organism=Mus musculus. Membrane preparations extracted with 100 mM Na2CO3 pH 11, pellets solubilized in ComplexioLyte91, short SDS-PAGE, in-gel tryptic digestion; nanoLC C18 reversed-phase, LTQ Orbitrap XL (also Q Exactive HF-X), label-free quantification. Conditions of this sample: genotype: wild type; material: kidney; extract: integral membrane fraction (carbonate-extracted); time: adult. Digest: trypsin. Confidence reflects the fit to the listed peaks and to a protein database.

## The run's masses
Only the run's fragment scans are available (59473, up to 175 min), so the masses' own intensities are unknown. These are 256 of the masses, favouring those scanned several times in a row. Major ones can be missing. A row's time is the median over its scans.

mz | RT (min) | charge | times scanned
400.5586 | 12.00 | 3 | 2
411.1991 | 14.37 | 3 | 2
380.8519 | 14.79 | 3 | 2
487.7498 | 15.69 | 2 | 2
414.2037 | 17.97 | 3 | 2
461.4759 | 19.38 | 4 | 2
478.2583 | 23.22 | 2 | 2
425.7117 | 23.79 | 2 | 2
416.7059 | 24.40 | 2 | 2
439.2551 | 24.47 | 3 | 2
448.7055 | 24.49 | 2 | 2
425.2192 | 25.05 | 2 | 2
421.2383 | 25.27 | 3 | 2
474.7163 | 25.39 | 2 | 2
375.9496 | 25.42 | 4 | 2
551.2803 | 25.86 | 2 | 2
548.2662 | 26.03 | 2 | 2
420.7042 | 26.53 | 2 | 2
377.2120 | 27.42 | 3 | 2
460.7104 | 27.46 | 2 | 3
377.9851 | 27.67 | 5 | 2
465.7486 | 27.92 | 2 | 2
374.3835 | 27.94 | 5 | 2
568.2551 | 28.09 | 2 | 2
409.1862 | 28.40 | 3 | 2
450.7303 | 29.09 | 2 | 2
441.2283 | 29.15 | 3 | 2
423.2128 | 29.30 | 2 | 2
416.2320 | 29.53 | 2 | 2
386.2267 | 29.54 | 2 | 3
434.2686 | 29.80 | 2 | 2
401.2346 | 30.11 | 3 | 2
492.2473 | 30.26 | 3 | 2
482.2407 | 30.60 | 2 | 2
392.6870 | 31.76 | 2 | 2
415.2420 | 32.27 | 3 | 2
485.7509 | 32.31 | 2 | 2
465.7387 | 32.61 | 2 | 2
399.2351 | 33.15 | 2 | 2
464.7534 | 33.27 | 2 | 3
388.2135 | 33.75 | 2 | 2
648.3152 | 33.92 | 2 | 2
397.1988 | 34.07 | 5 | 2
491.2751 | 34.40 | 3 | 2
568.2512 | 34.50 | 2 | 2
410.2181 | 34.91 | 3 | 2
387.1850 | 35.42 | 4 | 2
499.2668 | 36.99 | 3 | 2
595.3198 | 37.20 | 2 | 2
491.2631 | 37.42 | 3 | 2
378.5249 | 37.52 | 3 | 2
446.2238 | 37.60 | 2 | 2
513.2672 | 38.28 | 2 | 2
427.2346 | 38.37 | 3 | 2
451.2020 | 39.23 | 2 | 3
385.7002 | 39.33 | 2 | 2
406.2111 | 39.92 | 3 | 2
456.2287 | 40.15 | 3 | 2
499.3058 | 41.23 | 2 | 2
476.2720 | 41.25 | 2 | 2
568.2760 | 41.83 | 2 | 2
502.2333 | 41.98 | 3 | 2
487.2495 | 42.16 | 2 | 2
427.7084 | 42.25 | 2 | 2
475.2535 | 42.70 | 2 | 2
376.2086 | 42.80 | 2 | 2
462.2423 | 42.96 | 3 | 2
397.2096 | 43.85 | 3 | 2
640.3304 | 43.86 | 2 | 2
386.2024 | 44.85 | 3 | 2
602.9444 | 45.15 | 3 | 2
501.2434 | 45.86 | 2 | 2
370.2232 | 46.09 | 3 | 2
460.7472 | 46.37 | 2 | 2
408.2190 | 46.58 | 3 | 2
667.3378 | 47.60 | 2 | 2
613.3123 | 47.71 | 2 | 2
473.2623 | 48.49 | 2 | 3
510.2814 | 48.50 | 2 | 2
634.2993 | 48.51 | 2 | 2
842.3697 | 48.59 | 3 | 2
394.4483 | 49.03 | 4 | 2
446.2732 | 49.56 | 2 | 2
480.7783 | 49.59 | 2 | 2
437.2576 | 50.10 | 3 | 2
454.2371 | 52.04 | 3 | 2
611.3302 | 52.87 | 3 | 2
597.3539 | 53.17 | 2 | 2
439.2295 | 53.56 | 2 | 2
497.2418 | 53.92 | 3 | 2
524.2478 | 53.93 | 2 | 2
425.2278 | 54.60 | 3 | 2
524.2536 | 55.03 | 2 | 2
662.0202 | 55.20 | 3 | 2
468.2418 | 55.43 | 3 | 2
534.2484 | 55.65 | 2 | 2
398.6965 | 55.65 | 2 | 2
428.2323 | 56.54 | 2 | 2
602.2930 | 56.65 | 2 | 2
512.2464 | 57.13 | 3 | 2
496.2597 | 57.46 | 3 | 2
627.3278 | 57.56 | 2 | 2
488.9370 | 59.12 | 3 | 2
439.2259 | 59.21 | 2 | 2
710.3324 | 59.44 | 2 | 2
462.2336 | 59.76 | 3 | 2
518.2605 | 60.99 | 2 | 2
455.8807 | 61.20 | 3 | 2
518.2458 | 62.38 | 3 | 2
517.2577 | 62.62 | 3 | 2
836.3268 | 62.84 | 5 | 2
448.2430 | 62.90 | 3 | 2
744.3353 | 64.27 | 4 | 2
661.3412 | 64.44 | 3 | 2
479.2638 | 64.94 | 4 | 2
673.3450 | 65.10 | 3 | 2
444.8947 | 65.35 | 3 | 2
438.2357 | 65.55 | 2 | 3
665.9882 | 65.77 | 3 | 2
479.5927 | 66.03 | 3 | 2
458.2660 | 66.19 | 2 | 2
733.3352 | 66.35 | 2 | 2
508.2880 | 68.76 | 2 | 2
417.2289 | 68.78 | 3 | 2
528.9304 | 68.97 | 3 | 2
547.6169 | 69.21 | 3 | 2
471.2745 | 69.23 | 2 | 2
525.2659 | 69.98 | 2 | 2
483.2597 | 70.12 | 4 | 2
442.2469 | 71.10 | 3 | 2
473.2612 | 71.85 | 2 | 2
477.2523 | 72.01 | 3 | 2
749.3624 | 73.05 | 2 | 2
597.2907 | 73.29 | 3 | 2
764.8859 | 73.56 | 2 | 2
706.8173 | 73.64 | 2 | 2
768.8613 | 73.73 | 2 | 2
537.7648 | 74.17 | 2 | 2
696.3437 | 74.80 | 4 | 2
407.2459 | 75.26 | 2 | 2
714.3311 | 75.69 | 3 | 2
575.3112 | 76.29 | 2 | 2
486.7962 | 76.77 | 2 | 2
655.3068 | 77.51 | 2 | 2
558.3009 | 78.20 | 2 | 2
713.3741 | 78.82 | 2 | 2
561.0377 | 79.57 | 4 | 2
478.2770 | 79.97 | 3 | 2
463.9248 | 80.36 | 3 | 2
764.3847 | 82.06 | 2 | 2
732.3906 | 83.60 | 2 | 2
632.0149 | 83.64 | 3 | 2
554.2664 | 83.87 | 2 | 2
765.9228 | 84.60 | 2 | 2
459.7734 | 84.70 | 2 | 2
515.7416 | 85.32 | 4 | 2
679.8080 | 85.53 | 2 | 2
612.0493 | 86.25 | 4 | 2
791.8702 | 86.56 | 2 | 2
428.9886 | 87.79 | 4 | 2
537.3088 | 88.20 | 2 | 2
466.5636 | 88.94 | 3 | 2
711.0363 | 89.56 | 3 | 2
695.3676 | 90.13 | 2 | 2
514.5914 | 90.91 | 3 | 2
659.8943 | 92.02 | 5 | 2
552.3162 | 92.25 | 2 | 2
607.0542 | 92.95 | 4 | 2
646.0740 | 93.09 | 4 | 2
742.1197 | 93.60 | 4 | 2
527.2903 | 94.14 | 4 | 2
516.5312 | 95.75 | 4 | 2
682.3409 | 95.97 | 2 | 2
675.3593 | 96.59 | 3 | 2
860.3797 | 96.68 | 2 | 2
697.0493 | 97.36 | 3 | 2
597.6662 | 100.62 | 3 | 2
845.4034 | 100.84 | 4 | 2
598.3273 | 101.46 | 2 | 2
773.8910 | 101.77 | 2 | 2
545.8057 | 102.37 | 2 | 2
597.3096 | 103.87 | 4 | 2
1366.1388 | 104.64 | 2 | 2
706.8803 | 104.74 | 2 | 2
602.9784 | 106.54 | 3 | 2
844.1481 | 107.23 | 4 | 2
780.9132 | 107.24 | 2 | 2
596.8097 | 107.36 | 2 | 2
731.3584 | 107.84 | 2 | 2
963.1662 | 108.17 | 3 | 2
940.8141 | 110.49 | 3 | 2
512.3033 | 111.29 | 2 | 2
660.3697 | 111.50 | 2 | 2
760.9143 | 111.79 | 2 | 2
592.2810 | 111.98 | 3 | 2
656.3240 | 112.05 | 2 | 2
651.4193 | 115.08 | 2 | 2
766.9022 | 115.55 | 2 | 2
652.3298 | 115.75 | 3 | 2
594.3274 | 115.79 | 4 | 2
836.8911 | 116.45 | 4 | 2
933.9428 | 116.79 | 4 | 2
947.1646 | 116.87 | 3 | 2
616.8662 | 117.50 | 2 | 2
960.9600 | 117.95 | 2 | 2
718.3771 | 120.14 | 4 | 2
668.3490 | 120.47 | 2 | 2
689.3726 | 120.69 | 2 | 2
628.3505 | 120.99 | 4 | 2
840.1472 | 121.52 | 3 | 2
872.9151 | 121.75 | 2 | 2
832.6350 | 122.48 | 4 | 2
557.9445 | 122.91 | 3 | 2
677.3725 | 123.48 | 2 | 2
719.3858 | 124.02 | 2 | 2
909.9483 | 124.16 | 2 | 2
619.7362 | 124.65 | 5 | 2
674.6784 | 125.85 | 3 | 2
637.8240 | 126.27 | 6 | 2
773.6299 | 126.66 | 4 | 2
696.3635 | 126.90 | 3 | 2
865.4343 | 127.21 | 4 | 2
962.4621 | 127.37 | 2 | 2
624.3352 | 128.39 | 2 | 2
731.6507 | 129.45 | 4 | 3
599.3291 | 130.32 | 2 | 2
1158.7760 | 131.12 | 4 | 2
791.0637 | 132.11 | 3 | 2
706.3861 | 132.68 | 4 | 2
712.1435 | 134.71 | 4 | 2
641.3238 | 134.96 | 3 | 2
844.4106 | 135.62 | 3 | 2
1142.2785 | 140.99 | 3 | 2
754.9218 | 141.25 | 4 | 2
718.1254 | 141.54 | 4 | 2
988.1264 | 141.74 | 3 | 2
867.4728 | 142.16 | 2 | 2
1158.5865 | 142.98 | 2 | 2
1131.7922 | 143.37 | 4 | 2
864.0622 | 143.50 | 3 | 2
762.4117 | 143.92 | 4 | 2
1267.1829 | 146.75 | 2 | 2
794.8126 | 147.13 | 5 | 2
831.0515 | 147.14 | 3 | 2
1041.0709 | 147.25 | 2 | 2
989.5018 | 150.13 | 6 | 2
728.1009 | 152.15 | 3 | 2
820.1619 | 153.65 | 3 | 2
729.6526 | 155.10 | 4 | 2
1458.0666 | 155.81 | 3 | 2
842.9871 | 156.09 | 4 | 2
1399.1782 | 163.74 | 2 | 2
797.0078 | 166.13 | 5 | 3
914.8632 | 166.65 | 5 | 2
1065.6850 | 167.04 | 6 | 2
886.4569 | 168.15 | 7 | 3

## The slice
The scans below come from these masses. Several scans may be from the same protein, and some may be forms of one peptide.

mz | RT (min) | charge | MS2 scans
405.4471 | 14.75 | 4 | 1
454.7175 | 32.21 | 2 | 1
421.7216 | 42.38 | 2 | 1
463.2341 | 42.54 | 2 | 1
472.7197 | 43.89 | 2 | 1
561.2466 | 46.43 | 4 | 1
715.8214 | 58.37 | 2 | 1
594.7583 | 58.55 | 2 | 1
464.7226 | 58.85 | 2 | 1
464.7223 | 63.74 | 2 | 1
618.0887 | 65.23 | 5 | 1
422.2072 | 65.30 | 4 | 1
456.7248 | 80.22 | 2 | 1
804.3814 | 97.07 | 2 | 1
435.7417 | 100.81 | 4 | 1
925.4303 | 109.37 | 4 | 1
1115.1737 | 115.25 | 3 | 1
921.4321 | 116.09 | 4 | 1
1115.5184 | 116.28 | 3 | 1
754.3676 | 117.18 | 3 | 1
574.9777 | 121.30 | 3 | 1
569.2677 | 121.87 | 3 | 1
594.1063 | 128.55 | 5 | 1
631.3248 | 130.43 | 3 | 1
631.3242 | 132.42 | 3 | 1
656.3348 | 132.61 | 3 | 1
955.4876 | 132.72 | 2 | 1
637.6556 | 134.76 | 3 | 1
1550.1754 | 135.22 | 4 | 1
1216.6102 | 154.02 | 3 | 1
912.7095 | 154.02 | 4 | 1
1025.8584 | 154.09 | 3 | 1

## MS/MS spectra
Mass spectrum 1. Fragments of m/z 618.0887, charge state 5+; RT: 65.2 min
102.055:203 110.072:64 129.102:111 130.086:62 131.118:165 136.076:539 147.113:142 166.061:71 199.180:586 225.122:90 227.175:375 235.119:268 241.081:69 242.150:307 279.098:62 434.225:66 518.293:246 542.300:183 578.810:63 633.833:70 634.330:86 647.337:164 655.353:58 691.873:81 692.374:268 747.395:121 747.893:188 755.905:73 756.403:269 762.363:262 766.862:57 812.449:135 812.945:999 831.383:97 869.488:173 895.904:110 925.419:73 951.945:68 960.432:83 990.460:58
Ranked matches: {"LQPHPGLEKKEEEEEEEEYDEGSNLK with an M+1 precursor": "90%"}
Source protein: Malectin (Mlec, Q6ZQI3)
Annotation: immonium E (102.055); immonium H (110.072); y1-H2O (129.102); y1-NH3 (130.086); immonium Y (136.076); y1 (147.113); b2-NH3 (225.122); b2 (242.150); y5 (518.293); y6 (647.337); y7 (762.363); y8 (925.419)

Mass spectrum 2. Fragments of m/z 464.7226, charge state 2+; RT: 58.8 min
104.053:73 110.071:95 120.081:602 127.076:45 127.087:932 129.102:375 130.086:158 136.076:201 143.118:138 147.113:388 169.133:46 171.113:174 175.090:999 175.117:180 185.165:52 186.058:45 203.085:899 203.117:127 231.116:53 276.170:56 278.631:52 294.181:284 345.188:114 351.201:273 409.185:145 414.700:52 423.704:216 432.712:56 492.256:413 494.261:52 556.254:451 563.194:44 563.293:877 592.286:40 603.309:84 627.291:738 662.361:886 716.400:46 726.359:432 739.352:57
Ranked matches: {"AMVAFSM[+15.9949]R": "99%"}
Source protein: Collectrin (Cltrn, Q9ESG4)
Annotation: immonium M (104.053); immonium F (120.081); int(VA-CO) (143.118); int(VA) (171.113); a2 (175.090); y1 (175.117); b2 (203.085); int(MV) (231.116); y4++ (278.631); y3-CH4SO (345.188); y3 (409.185); y4-CH4SO (492.256); y4 (556.254); y5-CH4SO (563.293); y5 (627.291); y6-CH4SO (662.361); y6 (726.359)

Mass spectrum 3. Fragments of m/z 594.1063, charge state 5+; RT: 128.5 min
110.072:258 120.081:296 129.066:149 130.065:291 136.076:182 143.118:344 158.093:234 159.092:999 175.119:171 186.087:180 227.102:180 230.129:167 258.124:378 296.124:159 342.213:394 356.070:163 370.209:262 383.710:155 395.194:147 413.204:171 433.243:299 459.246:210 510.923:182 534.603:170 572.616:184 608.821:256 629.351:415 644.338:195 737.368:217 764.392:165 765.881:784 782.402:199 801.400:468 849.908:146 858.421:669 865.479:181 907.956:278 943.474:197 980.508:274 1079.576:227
Ranked matches: {"AGAGLPESVIWAVNAGGEAHVDVHGIHFR": "99%"}
Source protein: Malectin (Mlec, Q6ZQI3)
Annotation: immonium H (110.072); immonium F (120.081); b2 (129.066); y1-NH3 (158.093); immonium W (159.092); y1 (175.119); int(NA) (186.087); int(PE) (227.102); y3++ (230.129); int(WA) (258.124); a5 (342.213); b5 (370.209); y6++ (383.710); int(PESV) (413.204); y7++ (433.243); y3 (459.246); y14+++ (510.923); y15+++ (534.603); y16+++ (572.616); y10++ (608.821); y5 (629.351); y11++ (644.338); y13++ (737.368); b9-H2O (764.392); y14++ (765.881); b9 (782.402); y15++ (801.400); y16-NH3++ (849.908); y16++ (858.421); y7 (865.479); y17++ (907.956); y18++ (943.474); y8 (980.508); y9 (1079.576)

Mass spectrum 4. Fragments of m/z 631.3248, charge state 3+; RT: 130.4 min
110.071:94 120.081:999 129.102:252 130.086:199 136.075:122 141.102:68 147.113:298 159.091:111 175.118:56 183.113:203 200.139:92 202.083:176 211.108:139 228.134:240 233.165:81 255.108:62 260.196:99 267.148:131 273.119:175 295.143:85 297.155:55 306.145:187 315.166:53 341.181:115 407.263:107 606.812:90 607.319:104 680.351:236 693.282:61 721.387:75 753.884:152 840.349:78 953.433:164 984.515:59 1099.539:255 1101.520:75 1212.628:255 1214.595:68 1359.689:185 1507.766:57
Ranked matches: {"INSAFFLDD[-18.0106]HTLEFLK": "35%", "INSAFFLDDHT[-18.0106]LEFLK": "30%", "INSAFFLDDHTLE[-18.0106]FLK": "15%"}
Localization is not certain.
Source protein: Collectrin (Cltrn, Q9ESG4)
Annotation for the first candidate: immonium H (110.071); immonium F (120.081); y1-H2O (129.102); y1-NH3 (130.086); y1 (147.113); a2 (200.139); int(NS) (202.083); b2-NH3 (211.108); b2 (228.134); int(NSA-H2O) (255.108); y2 (260.196); int(FF-CO) (267.148); int(NSA) (273.119); int(FF) (295.143); b3-H2O (297.155); int(SAF) (306.145); b3 (315.166); y3 (407.263); y10++ (606.812); y10++ 13C (607.319); y12++ (753.884); y8 (984.515); y9 (1099.539); y10 (1212.628); y11 (1359.689)

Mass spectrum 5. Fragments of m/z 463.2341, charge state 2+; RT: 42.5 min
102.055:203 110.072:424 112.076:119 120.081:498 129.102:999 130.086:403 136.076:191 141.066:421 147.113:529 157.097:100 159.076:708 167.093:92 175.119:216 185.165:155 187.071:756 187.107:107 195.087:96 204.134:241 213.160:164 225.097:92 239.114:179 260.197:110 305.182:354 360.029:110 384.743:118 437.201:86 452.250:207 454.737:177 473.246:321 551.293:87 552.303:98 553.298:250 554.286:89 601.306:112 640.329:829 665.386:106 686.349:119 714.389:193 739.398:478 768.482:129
Ranked matches: {"GEVSTFTGK": "99%"}
Source protein: Malectin (Mlec, Q6ZQI3)
Annotation: immonium E (102.055); immonium F (120.081); y1-H2O (129.102); y1-NH3 (130.086); y1 (147.113); a2 (159.076); b2 (187.071); y2-NH3 (187.107); y2 (204.134); y3 (305.182); int(STFT) (437.201); y4 (452.250); y5 (553.298); y6 (640.329); y7 (739.398)

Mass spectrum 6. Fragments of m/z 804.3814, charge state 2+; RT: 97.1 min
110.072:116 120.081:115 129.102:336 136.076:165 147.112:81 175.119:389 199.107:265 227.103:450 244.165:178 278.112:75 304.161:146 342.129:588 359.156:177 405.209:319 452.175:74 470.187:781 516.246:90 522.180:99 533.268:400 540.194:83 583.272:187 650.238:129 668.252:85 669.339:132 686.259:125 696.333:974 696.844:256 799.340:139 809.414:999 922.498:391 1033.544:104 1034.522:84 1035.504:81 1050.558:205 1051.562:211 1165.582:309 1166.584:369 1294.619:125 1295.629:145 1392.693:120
Ranked matches: {"[+27.9949]-STPEDQILYQTER": "85%"}
Source protein: Malectin (Mlec, Q6ZQI3)
Annotation: immonium Y (136.076); y1 (175.119); int(TP) (199.107); int(PE) (227.103); y2 (304.161); int(PED) (342.129); int(QTE) (359.156); y3 (405.209); int(PEDQ) (470.187); y4-NH3 (516.246); y4 (533.268); b5-H2O (540.194); int(PEDQI) (583.272); b6-H2O (668.252); b6 (686.259); y5 (696.333); b7 (799.340); y6 (809.414); y7 (922.498); y8 (1050.558); y8 13C (1051.562); y9 (1165.582); y9 13C (1166.584); y10 (1294.619); y10 13C (1295.629)

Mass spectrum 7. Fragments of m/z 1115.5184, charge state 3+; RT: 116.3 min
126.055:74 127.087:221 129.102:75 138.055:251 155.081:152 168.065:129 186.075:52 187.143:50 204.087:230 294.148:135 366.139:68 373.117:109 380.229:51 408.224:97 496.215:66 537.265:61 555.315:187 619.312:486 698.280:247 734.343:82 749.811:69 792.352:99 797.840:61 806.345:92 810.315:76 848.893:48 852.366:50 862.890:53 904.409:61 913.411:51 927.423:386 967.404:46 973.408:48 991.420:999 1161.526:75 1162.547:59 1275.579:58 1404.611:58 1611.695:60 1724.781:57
Ranked matches: {"GPPGVEDAEDKC[+57.0215]ENIITIENGIPC[+57.0215]DPLDM[+15.9949]K with an M+2 precursor": "90%"}
Source protein: Collectrin (Cltrn, Q9ESG4)
Annotation: a2 (127.087); y1-H2O (129.102); b2 (155.081); y2 (294.148); int(PC[+57.0215]D) (373.117); a5 (380.229); b5 (408.224); y8++ (496.215); b6 (537.265); y5-CH4SO (555.315); y5 (619.312); int(PC[+57.0215]DPLD) (698.280); y6 (734.343); b14++ (749.811); b15-NH3++ (797.840); b15++ (806.345); b9 (852.366); b16++ (862.890); b17-H2O++ (904.409); b17++ (913.411); y8-CH4SO (927.423); b10 (967.404); y8-H2O (973.408); y8 (991.420); y10 (1161.526); y11 (1275.579); y12 (1404.611); b15 (1611.695); b16 (1724.781)

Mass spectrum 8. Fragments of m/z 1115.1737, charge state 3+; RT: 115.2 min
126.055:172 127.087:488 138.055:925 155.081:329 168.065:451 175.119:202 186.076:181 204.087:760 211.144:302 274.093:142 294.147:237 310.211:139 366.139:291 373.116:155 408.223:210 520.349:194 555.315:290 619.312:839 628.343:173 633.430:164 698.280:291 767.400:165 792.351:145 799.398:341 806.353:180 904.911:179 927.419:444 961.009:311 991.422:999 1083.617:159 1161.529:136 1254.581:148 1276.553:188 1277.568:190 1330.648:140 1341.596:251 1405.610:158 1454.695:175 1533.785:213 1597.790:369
Ranked matches: {"GPPGVEDAEDKC[+57.0215]ENIITIEN[+0.9840]GIPC[+57.0215]DPLDM[+15.9949]K": "90%"}
Source protein: Collectrin (Cltrn, Q9ESG4)
Annotation: a2 (127.087); b2 (155.081); y2 (294.147); int(PC[+57.0215]D) (373.116); b5 (408.223); y5-CH4SO (555.315); y5 (619.312); int(PC[+57.0215]DPLD) (698.280); b15++ (806.353); b17-NH3++ (904.911); y8-CH4SO (927.419); y8 (991.422); y10 (1161.529); y11 (1276.553); y12-CH4SO (1341.596); y12 (1405.610)

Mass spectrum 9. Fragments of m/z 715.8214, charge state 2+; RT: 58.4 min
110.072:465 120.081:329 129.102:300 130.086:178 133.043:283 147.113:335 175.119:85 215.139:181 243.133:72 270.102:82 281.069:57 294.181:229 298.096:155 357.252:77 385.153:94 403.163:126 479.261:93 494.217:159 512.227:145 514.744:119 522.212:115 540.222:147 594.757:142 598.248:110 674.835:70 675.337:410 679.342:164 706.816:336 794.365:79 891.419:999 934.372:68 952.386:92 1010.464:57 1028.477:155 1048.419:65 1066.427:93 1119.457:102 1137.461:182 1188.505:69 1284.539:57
Ranked matches: {"ELC[+57.0215]HPDAENAFK": "99%"}
Source protein: Collectrin (Cltrn, Q9ESG4)
Annotation: immonium H (110.072); immonium F (120.081); y1-H2O (129.102); y1-NH3 (130.086); immonium C(cam) (133.043); y1 (147.113); a2 (215.139); b2 (243.133); int(C[+57.0215]H-CO) (270.102); y2 (294.181); int(C[+57.0215]H) (298.096); b3-H2O (385.153); b3 (403.163); y4 (479.261); a4 (512.227); y9++ (514.744); b4-H2O (522.212); b4 (540.222); y10++ (594.757); int(PDAENA) (598.248); y6 (679.342); parent-H2O++ (706.816); y7 (794.365); y8 (891.419); b8-H2O (934.372); b8 (952.386); y9-H2O (1010.464); y9 (1028.477); b9-H2O (1048.419); b9 (1066.427); b10-H2O (1119.457); b10 (1137.461); y10 (1188.505); b11 (1284.539)

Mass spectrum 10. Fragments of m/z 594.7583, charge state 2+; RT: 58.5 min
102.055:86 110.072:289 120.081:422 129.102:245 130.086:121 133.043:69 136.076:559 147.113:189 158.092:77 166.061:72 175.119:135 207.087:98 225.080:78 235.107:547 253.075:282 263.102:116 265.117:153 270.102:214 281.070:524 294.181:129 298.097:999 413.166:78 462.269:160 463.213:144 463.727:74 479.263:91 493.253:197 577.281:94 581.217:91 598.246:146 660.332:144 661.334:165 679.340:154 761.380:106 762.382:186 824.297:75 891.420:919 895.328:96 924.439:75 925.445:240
Against scan 9, the neutral mass is about 242.13 Da lighter. Recurring here: scan 9's y1, y2, y4, y6 and y8. Shifted by that mass: that scan's b4 to 298.097 (b2 here), b9 to 824.297 (b7 here), b10 to 895.328 (b8 here).
Ranked matches: {"C[+57.0215]HPDAENAFK": "99%"}
Source protein: Collectrin (Cltrn, Q9ESG4)
Annotation: immonium E (102.055); immonium H (110.072); immonium F (120.081); y1-H2O (129.102); y1-NH3 (130.086); a1 (133.043); y1 (147.113); a2 (270.102); y2 (294.181); b2 (298.097); int(PDAE) (413.166); y4 (479.263); b5 (581.217); int(PDAENA) (598.246); y6-H2O (661.334); y6 (679.340); b7 (824.297); y8 (891.420); b8 (895.328)

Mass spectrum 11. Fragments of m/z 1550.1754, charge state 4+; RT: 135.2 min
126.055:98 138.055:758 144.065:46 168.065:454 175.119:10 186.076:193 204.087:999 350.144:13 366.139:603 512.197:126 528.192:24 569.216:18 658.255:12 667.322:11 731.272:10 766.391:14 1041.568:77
Ranked matches: not identified

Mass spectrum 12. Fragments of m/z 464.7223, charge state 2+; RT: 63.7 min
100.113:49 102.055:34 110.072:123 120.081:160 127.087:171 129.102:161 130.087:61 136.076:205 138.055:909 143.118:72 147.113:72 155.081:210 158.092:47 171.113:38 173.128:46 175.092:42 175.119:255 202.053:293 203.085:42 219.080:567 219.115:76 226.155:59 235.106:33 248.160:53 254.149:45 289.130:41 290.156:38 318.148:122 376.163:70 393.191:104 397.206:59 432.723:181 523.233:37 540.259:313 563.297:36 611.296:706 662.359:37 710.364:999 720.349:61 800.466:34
Ranked matches: {"AM[+15.9949]VAFSMR": "99%"}
Source protein: Collectrin (Cltrn, Q9ESG4)
Annotation: immonium F (120.081); int(VA-CO) (143.118); b2-CH4SO (155.081); y1-NH3 (158.092); int(VA) (171.113); y1 (175.119); b2 (219.080); int(AF) (219.115); int(FS) (235.106); b3-CH4SO (254.149); y2-NH3 (289.130); a3 (290.156); b3 (318.148); y3-NH3 (376.163); y3 (393.191); parent-CH4SO++ (432.723); y4-NH3 (523.233); y4 (540.259); y5 (611.296); y6 (710.364)

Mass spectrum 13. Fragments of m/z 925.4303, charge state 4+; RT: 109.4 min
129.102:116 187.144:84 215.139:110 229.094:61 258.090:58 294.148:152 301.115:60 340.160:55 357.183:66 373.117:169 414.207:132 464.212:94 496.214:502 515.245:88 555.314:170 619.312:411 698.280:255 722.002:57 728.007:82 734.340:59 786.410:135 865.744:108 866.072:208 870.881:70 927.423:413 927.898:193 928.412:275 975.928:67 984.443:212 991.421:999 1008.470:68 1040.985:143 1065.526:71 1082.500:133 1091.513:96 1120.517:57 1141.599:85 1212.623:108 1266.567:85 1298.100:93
Against scan 8, this peptide measures about 355.19 Da heavier. Recurring here: that scan's y2, y5 and y8.
Ranked matches: {"NNKGPPGVEDAEDKC[+57.0215]ENIITIENGIPC[+57.0215]DPLDM[+15.9949]K": "90%"}
Source protein: Collectrin (Cltrn, Q9ESG4)
Annotation: y1-H2O (129.102); int(IT-CO) (187.144); int(IT) (215.139); b2 (229.094); int(PC[+57.0215]) (258.090); y2 (294.148); int(ENG) (301.115); b3-NH3 (340.160); b3 (357.183); int(PC[+57.0215]D) (373.117); b4 (414.207); y8-CH4SO++ (464.212); y8++ (496.214); y5-CH4SO (555.314); y5 (619.312); int(PC[+57.0215]DPLD) (698.280); b20+++ (728.007); y6 (734.340); b24+++ (865.744); b24+++ 13C (866.072); b16++ (870.881); y8-CH4SO (927.423); b17++ (927.898); b18-NH3++ (975.928); b18++ (984.443); y8 (991.421); b10 (1008.470); b19++ (1040.985); b20-H2O++ (1082.500); b20++ (1091.513); b24++ (1298.100)

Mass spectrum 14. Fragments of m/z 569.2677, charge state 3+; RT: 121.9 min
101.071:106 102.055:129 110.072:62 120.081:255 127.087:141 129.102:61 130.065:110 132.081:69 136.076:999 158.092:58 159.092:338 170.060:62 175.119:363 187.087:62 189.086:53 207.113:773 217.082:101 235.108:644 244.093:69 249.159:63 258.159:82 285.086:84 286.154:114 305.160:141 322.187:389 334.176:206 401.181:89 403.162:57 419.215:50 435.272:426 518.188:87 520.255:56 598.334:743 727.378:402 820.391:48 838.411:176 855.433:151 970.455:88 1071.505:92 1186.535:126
Ranked matches: {"AYVWDTDQEYLFR": "99%"}
Source protein: Collectrin (Cltrn, Q9ESG4)
Annotation: immonium Q (101.071); immonium E (102.055); immonium F (120.081); immonium Y (136.076); y1-NH3 (158.092); immonium W (159.092); y1 (175.119); int(DT-CO) (189.086); a2 (207.113); int(DT) (217.082); b2 (235.108); int(DQ) (244.093); int(VW-CO) (258.159); int(VW) (286.154); y2-NH3 (305.160); y2 (322.187); b3 (334.176); int(VWD) (401.181); int(WDT) (403.162); y6-H2O++ (419.215); y3 (435.272); int(WDTD) (518.188); b4 (520.255); y4 (598.334); y5 (727.378); y6-NH3 (838.411); y6 (855.433); y7 (970.455); y8 (1071.505); y9 (1186.535)

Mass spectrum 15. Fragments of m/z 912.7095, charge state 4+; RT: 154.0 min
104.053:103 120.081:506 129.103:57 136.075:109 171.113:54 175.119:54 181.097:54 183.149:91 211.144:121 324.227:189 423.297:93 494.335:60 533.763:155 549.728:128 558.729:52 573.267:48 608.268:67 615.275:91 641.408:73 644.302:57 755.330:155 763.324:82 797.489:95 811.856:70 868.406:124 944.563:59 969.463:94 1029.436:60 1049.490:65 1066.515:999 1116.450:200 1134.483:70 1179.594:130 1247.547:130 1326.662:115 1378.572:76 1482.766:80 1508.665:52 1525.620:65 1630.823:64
Ranked matches: {"TPNPYASDNSSLMFPILVAFGVFIPTLFC[+57.0215]LC[+57.0215]R": "90%"}
Source protein: Malectin (Mlec, Q6ZQI3)
Annotation: immonium M (104.053); immonium F (120.081); immonium Y (136.075); a2 (171.113); y1 (175.119); b2-H2O (181.097); int(PI-CO) (183.149); int(PI) (211.144); int(PIL) (324.227); int(PILV) (423.297); int(PILVA) (494.335); y8++ (533.763); b5 (573.267); y4 (608.268); b6 (644.302); y5 (755.330); y6 (868.406); y7 (969.463); b10-H2O (1029.436); y8-NH3 (1049.490); y8 (1066.515); b11-H2O (1116.450); b11 (1134.483); y9 (1179.594); b12 (1247.547); y10 (1326.662); b13 (1378.572); y12 (1482.766); b14-NH3 (1508.665)

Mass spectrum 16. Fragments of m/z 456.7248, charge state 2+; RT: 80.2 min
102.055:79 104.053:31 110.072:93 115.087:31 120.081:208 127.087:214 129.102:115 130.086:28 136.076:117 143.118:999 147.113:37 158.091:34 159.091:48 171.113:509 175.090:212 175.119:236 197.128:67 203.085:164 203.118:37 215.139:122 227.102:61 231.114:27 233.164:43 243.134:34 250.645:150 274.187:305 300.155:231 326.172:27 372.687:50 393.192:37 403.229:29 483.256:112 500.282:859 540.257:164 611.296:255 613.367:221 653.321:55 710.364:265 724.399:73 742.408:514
Compared with scan 12, the neutral mass is about 16.00 Da lighter. Recurring here: that scan's y1, y3, y4, y5 and y6. Moved by the same mass: that scan's b2 to 203.085.
Ranked matches: {"AMVAFSMR": "99%"}
Source protein: Collectrin (Cltrn, Q9ESG4)
Annotation: immonium M (104.053); immonium F (120.081); y1-NH3 (158.091); a2 (175.090); y1 (175.119); b2 (203.085); y3 (393.192); y4 (540.257); y5 (611.296); y6 (710.364)

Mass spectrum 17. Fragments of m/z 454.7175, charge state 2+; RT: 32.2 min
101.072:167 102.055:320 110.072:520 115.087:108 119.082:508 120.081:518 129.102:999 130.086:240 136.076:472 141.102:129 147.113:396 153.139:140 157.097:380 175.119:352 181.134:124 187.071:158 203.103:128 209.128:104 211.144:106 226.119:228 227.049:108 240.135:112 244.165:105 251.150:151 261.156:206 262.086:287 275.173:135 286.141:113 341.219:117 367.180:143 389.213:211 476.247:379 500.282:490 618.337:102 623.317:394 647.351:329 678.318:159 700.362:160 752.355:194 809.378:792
Ranked matches: {"TC[+57.0215]FPQQK": "98%"}
Source protein: Dystrobrevin beta (Dtnb, O70585)
Annotation: immonium Q (101.072); immonium F (120.081); y1-H2O (129.102); y1-NH3 (130.086); y1 (147.113); b2 (262.086); y2 (275.173); y4 (500.282); y5 (647.351)

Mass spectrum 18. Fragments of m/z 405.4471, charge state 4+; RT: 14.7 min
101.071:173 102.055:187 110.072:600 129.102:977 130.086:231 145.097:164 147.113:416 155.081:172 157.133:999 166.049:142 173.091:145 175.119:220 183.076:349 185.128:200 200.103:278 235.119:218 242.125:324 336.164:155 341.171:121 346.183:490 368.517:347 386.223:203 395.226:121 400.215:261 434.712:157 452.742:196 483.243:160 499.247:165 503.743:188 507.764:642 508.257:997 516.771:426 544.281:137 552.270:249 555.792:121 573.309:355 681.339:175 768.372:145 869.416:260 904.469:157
Ranked matches: {"AQATGSPHTSPTHGGGR": "99%"}
Source protein: Dystrobrevin beta (Dtnb, O70585)
Annotation: immonium Q (101.071); immonium H (110.072); y1 (175.119); b2-NH3 (183.076); b2 (200.103); y5++ (242.125); y10+++ (336.164); y7++ (341.171); y4 (346.183); y11+++ (368.517); y5 (483.243); y10++ (503.743); y11++ (552.270); y7 (681.339); y8 (768.372); y9 (869.416)

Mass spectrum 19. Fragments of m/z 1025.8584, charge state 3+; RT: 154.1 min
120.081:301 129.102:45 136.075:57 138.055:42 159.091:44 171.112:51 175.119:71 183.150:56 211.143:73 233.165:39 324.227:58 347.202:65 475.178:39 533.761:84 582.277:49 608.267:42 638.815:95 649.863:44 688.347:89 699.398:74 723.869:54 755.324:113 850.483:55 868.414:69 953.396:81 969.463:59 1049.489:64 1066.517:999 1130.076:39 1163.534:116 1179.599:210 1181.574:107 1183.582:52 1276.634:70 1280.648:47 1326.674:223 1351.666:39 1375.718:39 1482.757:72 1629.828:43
Compared with scan 15, the neutral mass is about 572.26 Da lighter. Shared peaks include that scan's y5, y6, y7, y8, y8++, y9, y10 and y12.
Ranked matches: {"ASDNSSLMFPILVAFGVFIPTLFC[+57.0215]LC[+57.0215]R": "99%"}
Source protein: Malectin (Mlec, Q6ZQI3)
Annotation: immonium F (120.081); int(VA) (171.112); y1 (175.119); int(PI-CO) (183.150); int(PI) (211.143); int(PIL) (324.227); b5 (475.178); y8++ (533.761); y4 (608.267); y5 (755.324); y6 (868.414); b9 (953.396); y7 (969.463); y8-NH3 (1049.489); y8 (1066.517); b11 (1163.534); y9 (1179.599); b12 (1276.634); y10 (1326.674); y12 (1482.757); y13 (1629.828)

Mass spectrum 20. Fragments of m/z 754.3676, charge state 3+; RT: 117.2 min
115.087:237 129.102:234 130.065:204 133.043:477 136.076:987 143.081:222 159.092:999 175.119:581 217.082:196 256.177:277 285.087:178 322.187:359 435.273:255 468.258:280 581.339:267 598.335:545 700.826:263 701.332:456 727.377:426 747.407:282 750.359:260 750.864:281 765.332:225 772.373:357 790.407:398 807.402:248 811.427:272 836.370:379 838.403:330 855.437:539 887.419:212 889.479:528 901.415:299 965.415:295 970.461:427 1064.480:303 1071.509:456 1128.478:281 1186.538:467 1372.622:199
Relative to scan 14, the neutral mass is about 555.30 Da heavier. The peaks in common include that scan's y2, y3, y4, y5, y6, y7, y8 and y9. Moved by the same mass: scan 14's b2 to 790.407 (b8 here), b3 to 889.479 (b9 here).
Ranked matches: {"AALGDKAYVWDTDQEYLFR": "99%"}
Source protein: Collectrin (Cltrn, Q9ESG4)
Annotation: a2 (115.087); immonium Y (136.076); b2 (143.081); immonium W (159.092); y1 (175.119); int(DT) (217.082); y2 (322.187); y3 (435.273); y4 (598.335); y5 (727.377); b8 (790.407); y6-NH3 (838.403); y6 (855.437); b9 (889.479); y7 (970.461); y8 (1071.509); y9 (1186.538); y10 (1372.622)
Probably mixed in: RVPDITEC[+57.0215]KEGDVLC[+57.0215]IYEAEM[+15.9949]QWR [z=4] - b2 (256.177); b4 (468.258); b5 (581.339); y5 (765.332); b7 (811.427); y6 (836.370); y7 (965.415); y8 (1128.478)

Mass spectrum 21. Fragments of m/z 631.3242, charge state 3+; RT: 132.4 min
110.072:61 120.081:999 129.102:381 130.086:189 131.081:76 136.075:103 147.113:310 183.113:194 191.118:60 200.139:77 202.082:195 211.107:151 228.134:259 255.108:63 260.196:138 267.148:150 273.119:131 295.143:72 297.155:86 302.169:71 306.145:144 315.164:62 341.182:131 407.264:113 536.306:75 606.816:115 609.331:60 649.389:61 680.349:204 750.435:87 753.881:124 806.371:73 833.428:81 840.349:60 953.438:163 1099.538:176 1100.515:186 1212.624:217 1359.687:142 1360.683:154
Ranked matches: {"INSAFFLD[-18.0106]DHTLEFLK": "45%", "INSAFFLDD[-18.0106]HTLEFLK": "45%"}
Localization is not certain.
Source protein: Collectrin (Cltrn, Q9ESG4)
Annotation for the first candidate: immonium H (110.072); immonium F (120.081); y1-H2O (129.102); y1-NH3 (130.086); y1 (147.113); a2 (200.139); int(NS) (202.082); b2-NH3 (211.107); b2 (228.134); int(NSA-H2O) (255.108); y2 (260.196); int(FF-CO) (267.148); int(NSA) (273.119); int(FF) (295.143); b3-H2O (297.155); int(SAF) (306.145); b3 (315.164); y3 (407.264); y4 (536.306); y10++ (606.816); y5 (649.389); y6 (750.435); y12++ (753.881); y9 (1099.538); y10 (1212.624); y11 (1359.687); y11 13C (1360.683)

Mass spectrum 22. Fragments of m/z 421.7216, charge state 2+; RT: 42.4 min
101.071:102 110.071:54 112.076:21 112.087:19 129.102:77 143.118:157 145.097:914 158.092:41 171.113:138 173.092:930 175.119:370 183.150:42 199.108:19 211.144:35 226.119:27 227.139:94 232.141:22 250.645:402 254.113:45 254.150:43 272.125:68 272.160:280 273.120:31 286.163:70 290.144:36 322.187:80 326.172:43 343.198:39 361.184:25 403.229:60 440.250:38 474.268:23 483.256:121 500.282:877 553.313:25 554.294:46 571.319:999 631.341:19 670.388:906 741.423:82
Ranked matches: {"[+27.9949]-KDPLEGR": "55%"}
Source protein: Malectin (Mlec, Q6ZQI3), if the peptide is right
Annotation: immonium R-NH3 (112.087); a1 (129.102); y1-NH3 (158.092); y1 (175.119); y2 (232.141); b2-H2O (254.113); b2 (272.125); y5++ (286.163); int(DPL) (326.172); y3 (361.184); y4 (474.268); y5-H2O (553.313); y5-NH3 (554.294); y5 (571.319)

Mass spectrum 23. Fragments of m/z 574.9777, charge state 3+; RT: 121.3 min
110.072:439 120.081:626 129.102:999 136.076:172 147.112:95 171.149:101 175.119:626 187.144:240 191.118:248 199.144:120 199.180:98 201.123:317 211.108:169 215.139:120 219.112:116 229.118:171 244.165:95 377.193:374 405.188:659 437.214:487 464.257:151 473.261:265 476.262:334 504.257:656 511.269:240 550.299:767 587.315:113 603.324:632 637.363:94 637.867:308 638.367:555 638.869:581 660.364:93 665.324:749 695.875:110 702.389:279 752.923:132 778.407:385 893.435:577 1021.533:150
Ranked matches: {"LN[-17.0265]GHVVVKDLDIFDR": "70%"}
Source protein: Malectin (Mlec, Q6ZQI3), if the peptide is right
Annotation: immonium H (110.072); immonium F (120.081); int(VV-CO) (171.149); y1 (175.119); int(VV) (199.144); int(DL-CO) (201.123); b2 (211.108); y3++ (219.112); int(DL) (229.118); a4 (377.193); b4 (405.188); y3 (437.214); b9-H2O++ (464.257); b9++ (473.261); a5 (476.262); b5 (504.257); y8++ (511.269); y4 (550.299); b11++ (587.315); b6 (603.324); y5 (665.324); b7 (702.389); y6 (778.407); y7 (893.435); y8 (1021.533)

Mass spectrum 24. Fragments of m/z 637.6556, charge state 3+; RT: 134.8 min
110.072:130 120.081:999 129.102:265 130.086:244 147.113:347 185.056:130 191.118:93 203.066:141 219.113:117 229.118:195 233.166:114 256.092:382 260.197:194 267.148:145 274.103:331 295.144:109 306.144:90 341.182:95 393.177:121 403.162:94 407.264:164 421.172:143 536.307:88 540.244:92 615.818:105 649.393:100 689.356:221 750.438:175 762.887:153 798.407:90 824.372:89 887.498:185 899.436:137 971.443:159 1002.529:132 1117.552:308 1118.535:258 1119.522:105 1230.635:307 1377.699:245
Ranked matches: {"IN[+0.9840]SAFFLDDHTLEFLK": "99%"}
Source protein: Collectrin (Cltrn, Q9ESG4)
Annotation: immonium H (110.072); immonium F (120.081); y1-H2O (129.102); y1-NH3 (130.086); y1 (147.113); int(N[+0.9840]S-H2O) (185.056); int(AF-CO) (191.118); int(N[+0.9840]S) (203.066); int(AF) (219.113); b2 (229.118); int(N[+0.9840]SA-H2O) (256.092); y2 (260.197); int(FF-CO) (267.148); int(N[+0.9840]SA) (274.103); int(FF) (295.144); int(SAF) (306.144); y3 (407.264); int(N[+0.9840]SAF) (421.172); y4 (536.307); y10++ (615.818); y5 (649.393); y11++ (689.356); y6 (750.438); y12++ (762.887); y13++ (798.407); y7 (887.498); y15++ (899.436); y8 (1002.529); y9 (1117.552); y10 (1230.635); y11 (1377.699)

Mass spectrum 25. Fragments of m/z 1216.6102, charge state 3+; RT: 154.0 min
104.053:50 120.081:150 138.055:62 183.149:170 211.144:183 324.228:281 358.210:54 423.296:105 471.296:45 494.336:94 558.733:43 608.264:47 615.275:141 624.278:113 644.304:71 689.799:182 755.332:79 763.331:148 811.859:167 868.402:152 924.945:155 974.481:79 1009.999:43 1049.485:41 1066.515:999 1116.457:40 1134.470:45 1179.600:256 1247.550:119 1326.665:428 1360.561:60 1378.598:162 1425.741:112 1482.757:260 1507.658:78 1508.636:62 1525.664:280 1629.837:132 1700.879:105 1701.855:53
Same neutral mass as scan 15, at another charge and at about the same time. The peaks in common include that scan's b12, b13, y4, y5, y8, y9, y10 and y12.
Ranked matches: {"TPNPYASDNSSLMFPILVAFGVFIPTLFC[+57.0215]LC[+57.0215]R": "80%", "PTNPYASDNSSLMFPILVAFGVFIPTLFC[+57.0215]LC[+57.0215]R": "5%"}
The order of two neighbouring residues is in doubt.
Source protein: Malectin (Mlec, Q6ZQI3), if the peptide is right
Annotation for the first candidate: immonium M (104.053); immonium F (120.081); int(PI-CO) (183.149); int(PI) (211.144); int(PIL) (324.228); int(FPI) (358.210); int(PILV) (423.296); int(FPIL) (471.296); int(PILVA) (494.336); y4 (608.264); b6 (644.304); y5 (755.332); y8-NH3 (1049.485); y8 (1066.515); b11-H2O (1116.457); b11 (1134.470); y9 (1179.600); b12 (1247.550); y10 (1326.665); b13 (1378.598); y11 (1425.741); y12 (1482.757); b14-H2O (1507.658); b14-NH3 (1508.636); b14 (1525.664); y13 (1629.837); y14 (1700.879)

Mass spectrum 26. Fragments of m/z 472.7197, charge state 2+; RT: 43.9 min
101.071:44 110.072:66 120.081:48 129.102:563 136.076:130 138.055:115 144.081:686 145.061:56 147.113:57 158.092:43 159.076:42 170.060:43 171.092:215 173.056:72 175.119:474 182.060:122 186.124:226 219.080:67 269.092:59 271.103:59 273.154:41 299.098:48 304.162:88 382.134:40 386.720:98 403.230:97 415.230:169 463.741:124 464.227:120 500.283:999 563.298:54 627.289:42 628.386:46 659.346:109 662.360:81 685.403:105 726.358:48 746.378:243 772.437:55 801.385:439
Ranked matches: {"MSYLQM[+15.9949]R": "50%", "AM[+15.9949]VAFSM[+15.9949]R": "10%"}
Another sequence also explains some of the peaks.
Annotation for the first candidate: immonium Q (101.071); immonium Y (136.076); y1-NH3 (158.092); y1 (175.119); b2 (219.080); y4 (563.298); y5-CH4SO (662.360); y5 (726.358)

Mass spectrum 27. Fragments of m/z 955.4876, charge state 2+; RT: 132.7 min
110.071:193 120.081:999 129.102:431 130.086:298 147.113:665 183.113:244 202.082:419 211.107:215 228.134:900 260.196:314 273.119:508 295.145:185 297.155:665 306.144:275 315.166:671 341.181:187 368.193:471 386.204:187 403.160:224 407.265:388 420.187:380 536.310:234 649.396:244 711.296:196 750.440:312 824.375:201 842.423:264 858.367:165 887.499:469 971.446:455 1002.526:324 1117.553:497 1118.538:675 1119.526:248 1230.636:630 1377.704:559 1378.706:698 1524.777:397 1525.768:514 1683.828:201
Compared with scan 24, this peptide measures about 0.98 Da lighter. The peaks in common include scan 24's y4, y5, y6, y7, y8, y9, y10 and y11. Shifted by that mass: scan 24's b2 to 228.134.
Ranked matches: {"INSAFFLDDHTLEFLK": "99%"}
Source protein: Collectrin (Cltrn, Q9ESG4)
Annotation: immonium H (110.071); immonium F (120.081); y1-H2O (129.102); y1-NH3 (130.086); y1 (147.113); int(NS) (202.082); b2-NH3 (211.107); b2 (228.134); y2 (260.196); int(NSA) (273.119); int(FF) (295.145); b3-H2O (297.155); int(SAF) (306.144); b3 (315.166); b4-H2O (368.193); b4 (386.204); y3 (407.265); int(NSAF) (420.187); y4 (536.310); y5 (649.396); y6 (750.440); y7 (887.499); y8 (1002.526); y9 (1117.553); y10 (1230.636); y11 (1377.704); y11 13C (1378.706); y12 (1524.777); y12 13C (1525.768)

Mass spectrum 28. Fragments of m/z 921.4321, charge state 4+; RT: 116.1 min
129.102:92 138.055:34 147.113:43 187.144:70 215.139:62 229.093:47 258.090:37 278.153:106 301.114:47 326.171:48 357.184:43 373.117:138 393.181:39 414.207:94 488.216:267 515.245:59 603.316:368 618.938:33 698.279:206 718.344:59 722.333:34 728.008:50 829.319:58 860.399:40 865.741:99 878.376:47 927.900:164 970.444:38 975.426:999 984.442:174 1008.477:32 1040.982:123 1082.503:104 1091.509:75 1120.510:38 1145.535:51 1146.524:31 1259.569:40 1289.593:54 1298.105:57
Against scan 13, the neutral mass is about 15.99 Da lighter. The peaks in common include scan 13's b10, b17++, b18++, b19++, b20++, b20+++, b24++ and b24+++. Shifted by that mass, divided by the ion's charge: that scan's y2 to 278.153, y5 to 603.316, y6 to 718.344, y8 to 975.426, y8++ to 488.216.
Ranked matches: {"NNKGPPGVEDAEDKC[+57.0215]ENIITIENGIPC[+57.0215]DPLDMK": "99%"}
Source protein: Collectrin (Cltrn, Q9ESG4)
Annotation: y1-H2O (129.102); y1 (147.113); int(IT-CO) (187.144); int(IT) (215.139); b2 (229.093); int(PC[+57.0215]) (258.090); y2 (278.153); int(ENG) (301.114); int(DPL) (326.171); b3 (357.184); int(PC[+57.0215]D) (373.117); y3 (393.181); b4 (414.207); y8++ (488.216); y5 (603.316); b17+++ (618.938); int(PC[+57.0215]DPLD) (698.279); y6 (718.344); b20+++ (728.008); b24+++ (865.741); y7 (878.376); b17++ (927.900); y8 (975.426); b18++ (984.442); b10 (1008.477); b19++ (1040.982); b20-H2O++ (1082.503); b20++ (1091.509); y10 (1145.535); y11 (1259.569); b24-NH3++ (1289.593); b24++ (1298.105)

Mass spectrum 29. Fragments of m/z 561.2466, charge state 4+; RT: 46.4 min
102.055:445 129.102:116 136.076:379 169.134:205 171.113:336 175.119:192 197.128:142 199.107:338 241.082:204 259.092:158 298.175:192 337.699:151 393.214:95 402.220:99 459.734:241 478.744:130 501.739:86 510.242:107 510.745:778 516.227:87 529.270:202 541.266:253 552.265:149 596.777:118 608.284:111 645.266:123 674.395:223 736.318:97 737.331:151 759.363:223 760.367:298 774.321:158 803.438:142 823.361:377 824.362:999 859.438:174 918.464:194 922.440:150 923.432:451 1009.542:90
Ranked matches: {"KEEEEEEEEYDEGSNLKR": "90%"}
Source protein: Malectin (Mlec, Q6ZQI3)
Annotation: immonium E (102.055); immonium Y (136.076); y1 (175.119); y6++ (337.699); y7-H2O++ (393.214); y7++ (402.220); y8++ (459.734); b4 (516.227); y9++ (541.266); y10-H2O++ (596.777); b5 (645.266); y6 (674.395); b6 (774.321); y7 (803.438); y8 (918.464)

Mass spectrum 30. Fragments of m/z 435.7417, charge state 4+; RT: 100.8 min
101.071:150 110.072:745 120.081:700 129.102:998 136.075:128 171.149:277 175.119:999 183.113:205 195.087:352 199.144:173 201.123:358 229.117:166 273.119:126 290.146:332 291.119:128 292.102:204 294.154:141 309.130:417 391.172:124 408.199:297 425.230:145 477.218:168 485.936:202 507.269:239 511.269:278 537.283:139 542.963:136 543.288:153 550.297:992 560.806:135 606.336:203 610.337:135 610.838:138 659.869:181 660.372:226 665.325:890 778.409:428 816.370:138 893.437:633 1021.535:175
Ranked matches: {"LNGHVVVKDLDIFDR": "99%"}
Source protein: Malectin (Mlec, Q6ZQI3)
Annotation: immonium H (110.072); immonium F (120.081); int(VV-CO) (171.149); y1 (175.119); int(GH) (195.087); int(VV) (199.144); int(DL-CO) (201.123); int(DL) (229.117); y2-NH3 (273.119); y2 (290.146); int(GHV) (294.154); int(NGH) (309.130); int(NGHV) (408.199); y12+++ (485.936); y8++ (511.269); y14+++ (542.963); y4 (550.297); y9++ (560.806); y10++ (610.337); y10++ 13C (610.838); y11++ (659.869); y11++ 13C (660.372); y5 (665.325); y6 (778.409); y7 (893.437); y8 (1021.535)

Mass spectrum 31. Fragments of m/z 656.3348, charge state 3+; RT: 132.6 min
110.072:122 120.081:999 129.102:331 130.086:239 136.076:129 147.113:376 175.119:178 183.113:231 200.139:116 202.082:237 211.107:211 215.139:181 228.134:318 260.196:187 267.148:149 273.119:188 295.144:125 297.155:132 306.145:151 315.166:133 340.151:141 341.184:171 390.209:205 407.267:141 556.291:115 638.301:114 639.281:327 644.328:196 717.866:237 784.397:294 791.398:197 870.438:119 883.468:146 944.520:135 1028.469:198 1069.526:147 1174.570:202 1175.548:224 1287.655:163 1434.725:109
Compared with scan 27, this peptide measures about 57.02 Da heavier. The peaks in common include scan 27's b2, b3, y1, y2 and y3. Shifted by that mass: scan 27's y7 to 944.520, y9 to 1174.570, y10 to 1287.655, y11 to 1434.725.
Ranked matches: {"INSAFFLDDH[+57.0215]TLEFLK": "60%", "INSAFFLDDHTLE[+57.0215]FLK": "10%"}
Localization is not certain.
Source protein: Collectrin (Cltrn, Q9ESG4), if the peptide is right
Annotation for the first candidate: immonium H (110.072); immonium F (120.081); y1-H2O (129.102); y1-NH3 (130.086); y1 (147.113); a2 (200.139); int(NS) (202.082); b2-NH3 (211.107); int(TL) (215.139); b2 (228.134); y2 (260.196); int(FF-CO) (267.148); int(NSA) (273.119); int(FF) (295.144); b3-H2O (297.155); int(SAF) (306.145); b3 (315.166); y3 (407.267); y10++ (644.328); y11++ (717.866); y12++ (791.398); y14++ (870.438); y7 (944.520); y9 (1174.570); y10 (1287.655); y11 (1434.725)

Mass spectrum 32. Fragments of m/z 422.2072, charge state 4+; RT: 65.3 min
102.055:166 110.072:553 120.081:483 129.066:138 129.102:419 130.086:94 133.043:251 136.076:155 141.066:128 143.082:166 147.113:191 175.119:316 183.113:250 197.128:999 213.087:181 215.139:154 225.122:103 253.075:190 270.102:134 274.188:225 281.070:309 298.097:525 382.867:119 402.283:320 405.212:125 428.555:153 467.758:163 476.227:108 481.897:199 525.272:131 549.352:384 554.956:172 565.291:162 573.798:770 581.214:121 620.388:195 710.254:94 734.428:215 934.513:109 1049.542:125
Compared with scan 9, the neutral mass is about 255.17 Da heavier. Moved by the same mass: scan 9's y1 to 402.283 (y3 here), y2 to 549.352 (y4 here), y4 to 734.428 (y6 here), y6 to 934.513 (y8 here), y7 to 1049.542 (y9 here).
Ranked matches: {"ELC[+57.0215]HPDAENAFKVR": "99%"}
Source protein: Collectrin (Cltrn, Q9ESG4)
Annotation: a1 (102.055); immonium H (110.072); immonium F (120.081); immonium C(cam) (133.043); y1 (175.119); int(PD) (213.087); a2 (215.139); b2-H2O (225.122); int(C[+57.0215]H-CO) (270.102); y2 (274.188); int(C[+57.0215]H) (298.097); y10+++ (382.867); y3 (402.283); y11+++ (428.555); y8++ (467.758); y12+++ (481.897); y9++ (525.272); y4 (549.352); y10-NH3++ (565.291); y10++ (573.798); y5 (620.388); y6 (734.428); y8 (934.513); y9 (1049.542)

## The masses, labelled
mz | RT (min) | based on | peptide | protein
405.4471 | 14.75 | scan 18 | AQATGSPHTSPTHGGGR | Dtnb
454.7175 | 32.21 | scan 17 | TC[+57.0215]FPQQK | Dtnb
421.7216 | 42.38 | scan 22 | [+27.9949]-KDPLEGR (uncertain) | Mlec, if the peptide is right
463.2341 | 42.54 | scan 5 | GEVSTFTGK | Mlec
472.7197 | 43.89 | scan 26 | MSYLQM[+15.9949]R (only a guess) | -
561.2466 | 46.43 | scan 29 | KEEEEEEEEYDEGSNLKR | Mlec
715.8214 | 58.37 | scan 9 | ELC[+57.0215]HPDAENAFK | Cltrn
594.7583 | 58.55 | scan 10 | C[+57.0215]HPDAENAFK | Cltrn
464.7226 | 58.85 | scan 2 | AMVAFSM[+15.9949]R | Cltrn
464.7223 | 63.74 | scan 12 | AM[+15.9949]VAFSMR | Cltrn
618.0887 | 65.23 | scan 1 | LQPHPGLEKKEEEEEEEEYDEGSNLK with an M+1 precursor | Mlec
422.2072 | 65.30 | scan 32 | ELC[+57.0215]HPDAENAFKVR | Cltrn
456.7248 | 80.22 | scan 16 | AMVAFSMR | Cltrn
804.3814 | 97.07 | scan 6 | [+27.9949]-STPEDQILYQTER | Mlec
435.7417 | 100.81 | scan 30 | LNGHVVVKDLDIFDR | Mlec
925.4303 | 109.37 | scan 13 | NNKGPPGVEDAEDKC[+57.0215]ENIITIENGIPC[+57.0215]DPLDM[+15.9949]K | Cltrn
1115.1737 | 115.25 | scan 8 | GPPGVEDAEDKC[+57.0215]ENIITIEN[+0.9840]GIPC[+57.0215]DPLDM[+15.9949]K | Cltrn
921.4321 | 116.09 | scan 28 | NNKGPPGVEDAEDKC[+57.0215]ENIITIENGIPC[+57.0215]DPLDMK | Cltrn
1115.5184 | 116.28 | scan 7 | GPPGVEDAEDKC[+57.0215]ENIITIENGIPC[+57.0215]DPLDM[+15.9949]K with an M+2 precursor | Cltrn
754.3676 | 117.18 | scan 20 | AALGDKAYVWDTDQEYLFR | Cltrn
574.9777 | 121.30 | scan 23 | LN[-17.0265]GHVVVKDLDIFDR (uncertain) | Mlec, if the peptide is right
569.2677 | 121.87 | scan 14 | AYVWDTDQEYLFR | Cltrn
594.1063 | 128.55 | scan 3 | AGAGLPESVIWAVNAGGEAHVDVHGIHFR | Mlec
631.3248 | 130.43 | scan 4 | INSAFFLDD[-18.0106]HTLEFLK (site uncertain) | Cltrn
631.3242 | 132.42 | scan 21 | INSAFFLD[-18.0106]DHTLEFLK (site uncertain) | Cltrn
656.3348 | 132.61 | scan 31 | INSAFFLDDH[+57.0215]TLEFLK (uncertain) | Cltrn, if the peptide is right
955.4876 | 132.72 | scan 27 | INSAFFLDDHTLEFLK | Cltrn
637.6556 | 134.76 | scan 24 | IN[+0.9840]SAFFLDDHTLEFLK | Cltrn
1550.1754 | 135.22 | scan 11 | not assigned | -
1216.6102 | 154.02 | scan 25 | TPNPYASDNSSLMFPILVAFGVFIPTLFC[+57.0215]LC[+57.0215]R (uncertain) | Mlec, if the peptide is right
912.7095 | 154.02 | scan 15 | TPNPYASDNSSLMFPILVAFGVFIPTLFC[+57.0215]LC[+57.0215]R | Mlec
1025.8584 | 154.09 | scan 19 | ASDNSSLMFPILVAFGVFIPTLFC[+57.0215]LC[+57.0215]R | Mlec

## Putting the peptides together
- Scans 1, 3, 5, 6, 15, 19, 29 and 30: 8 peptides of Malectin (Mlec, Q6ZQI3). These scans cover residues 39-67, 90-102, 143-157, 181-189, 220-246 and 259-290 of its 291 residues. Scans 22, 23 and 25 may belong here too.
- Scans 2, 4, 7, 8, 9, 10, 12, 13, 14, 16, 20, 21, 24, 27, 28 and 32: 9 peptides of Collectrin (Cltrn, Q9ESG4). These scans cover residues 15-28, 33-59, 112-127 and 172-204 of its 222 residues. Scan 31 may belong here too.
- Scans 17 and 18: 2 peptides of Dystrobrevin beta (Dtnb, O70585). These scans cover residues 196-202 and 519-535 of its 659 residues.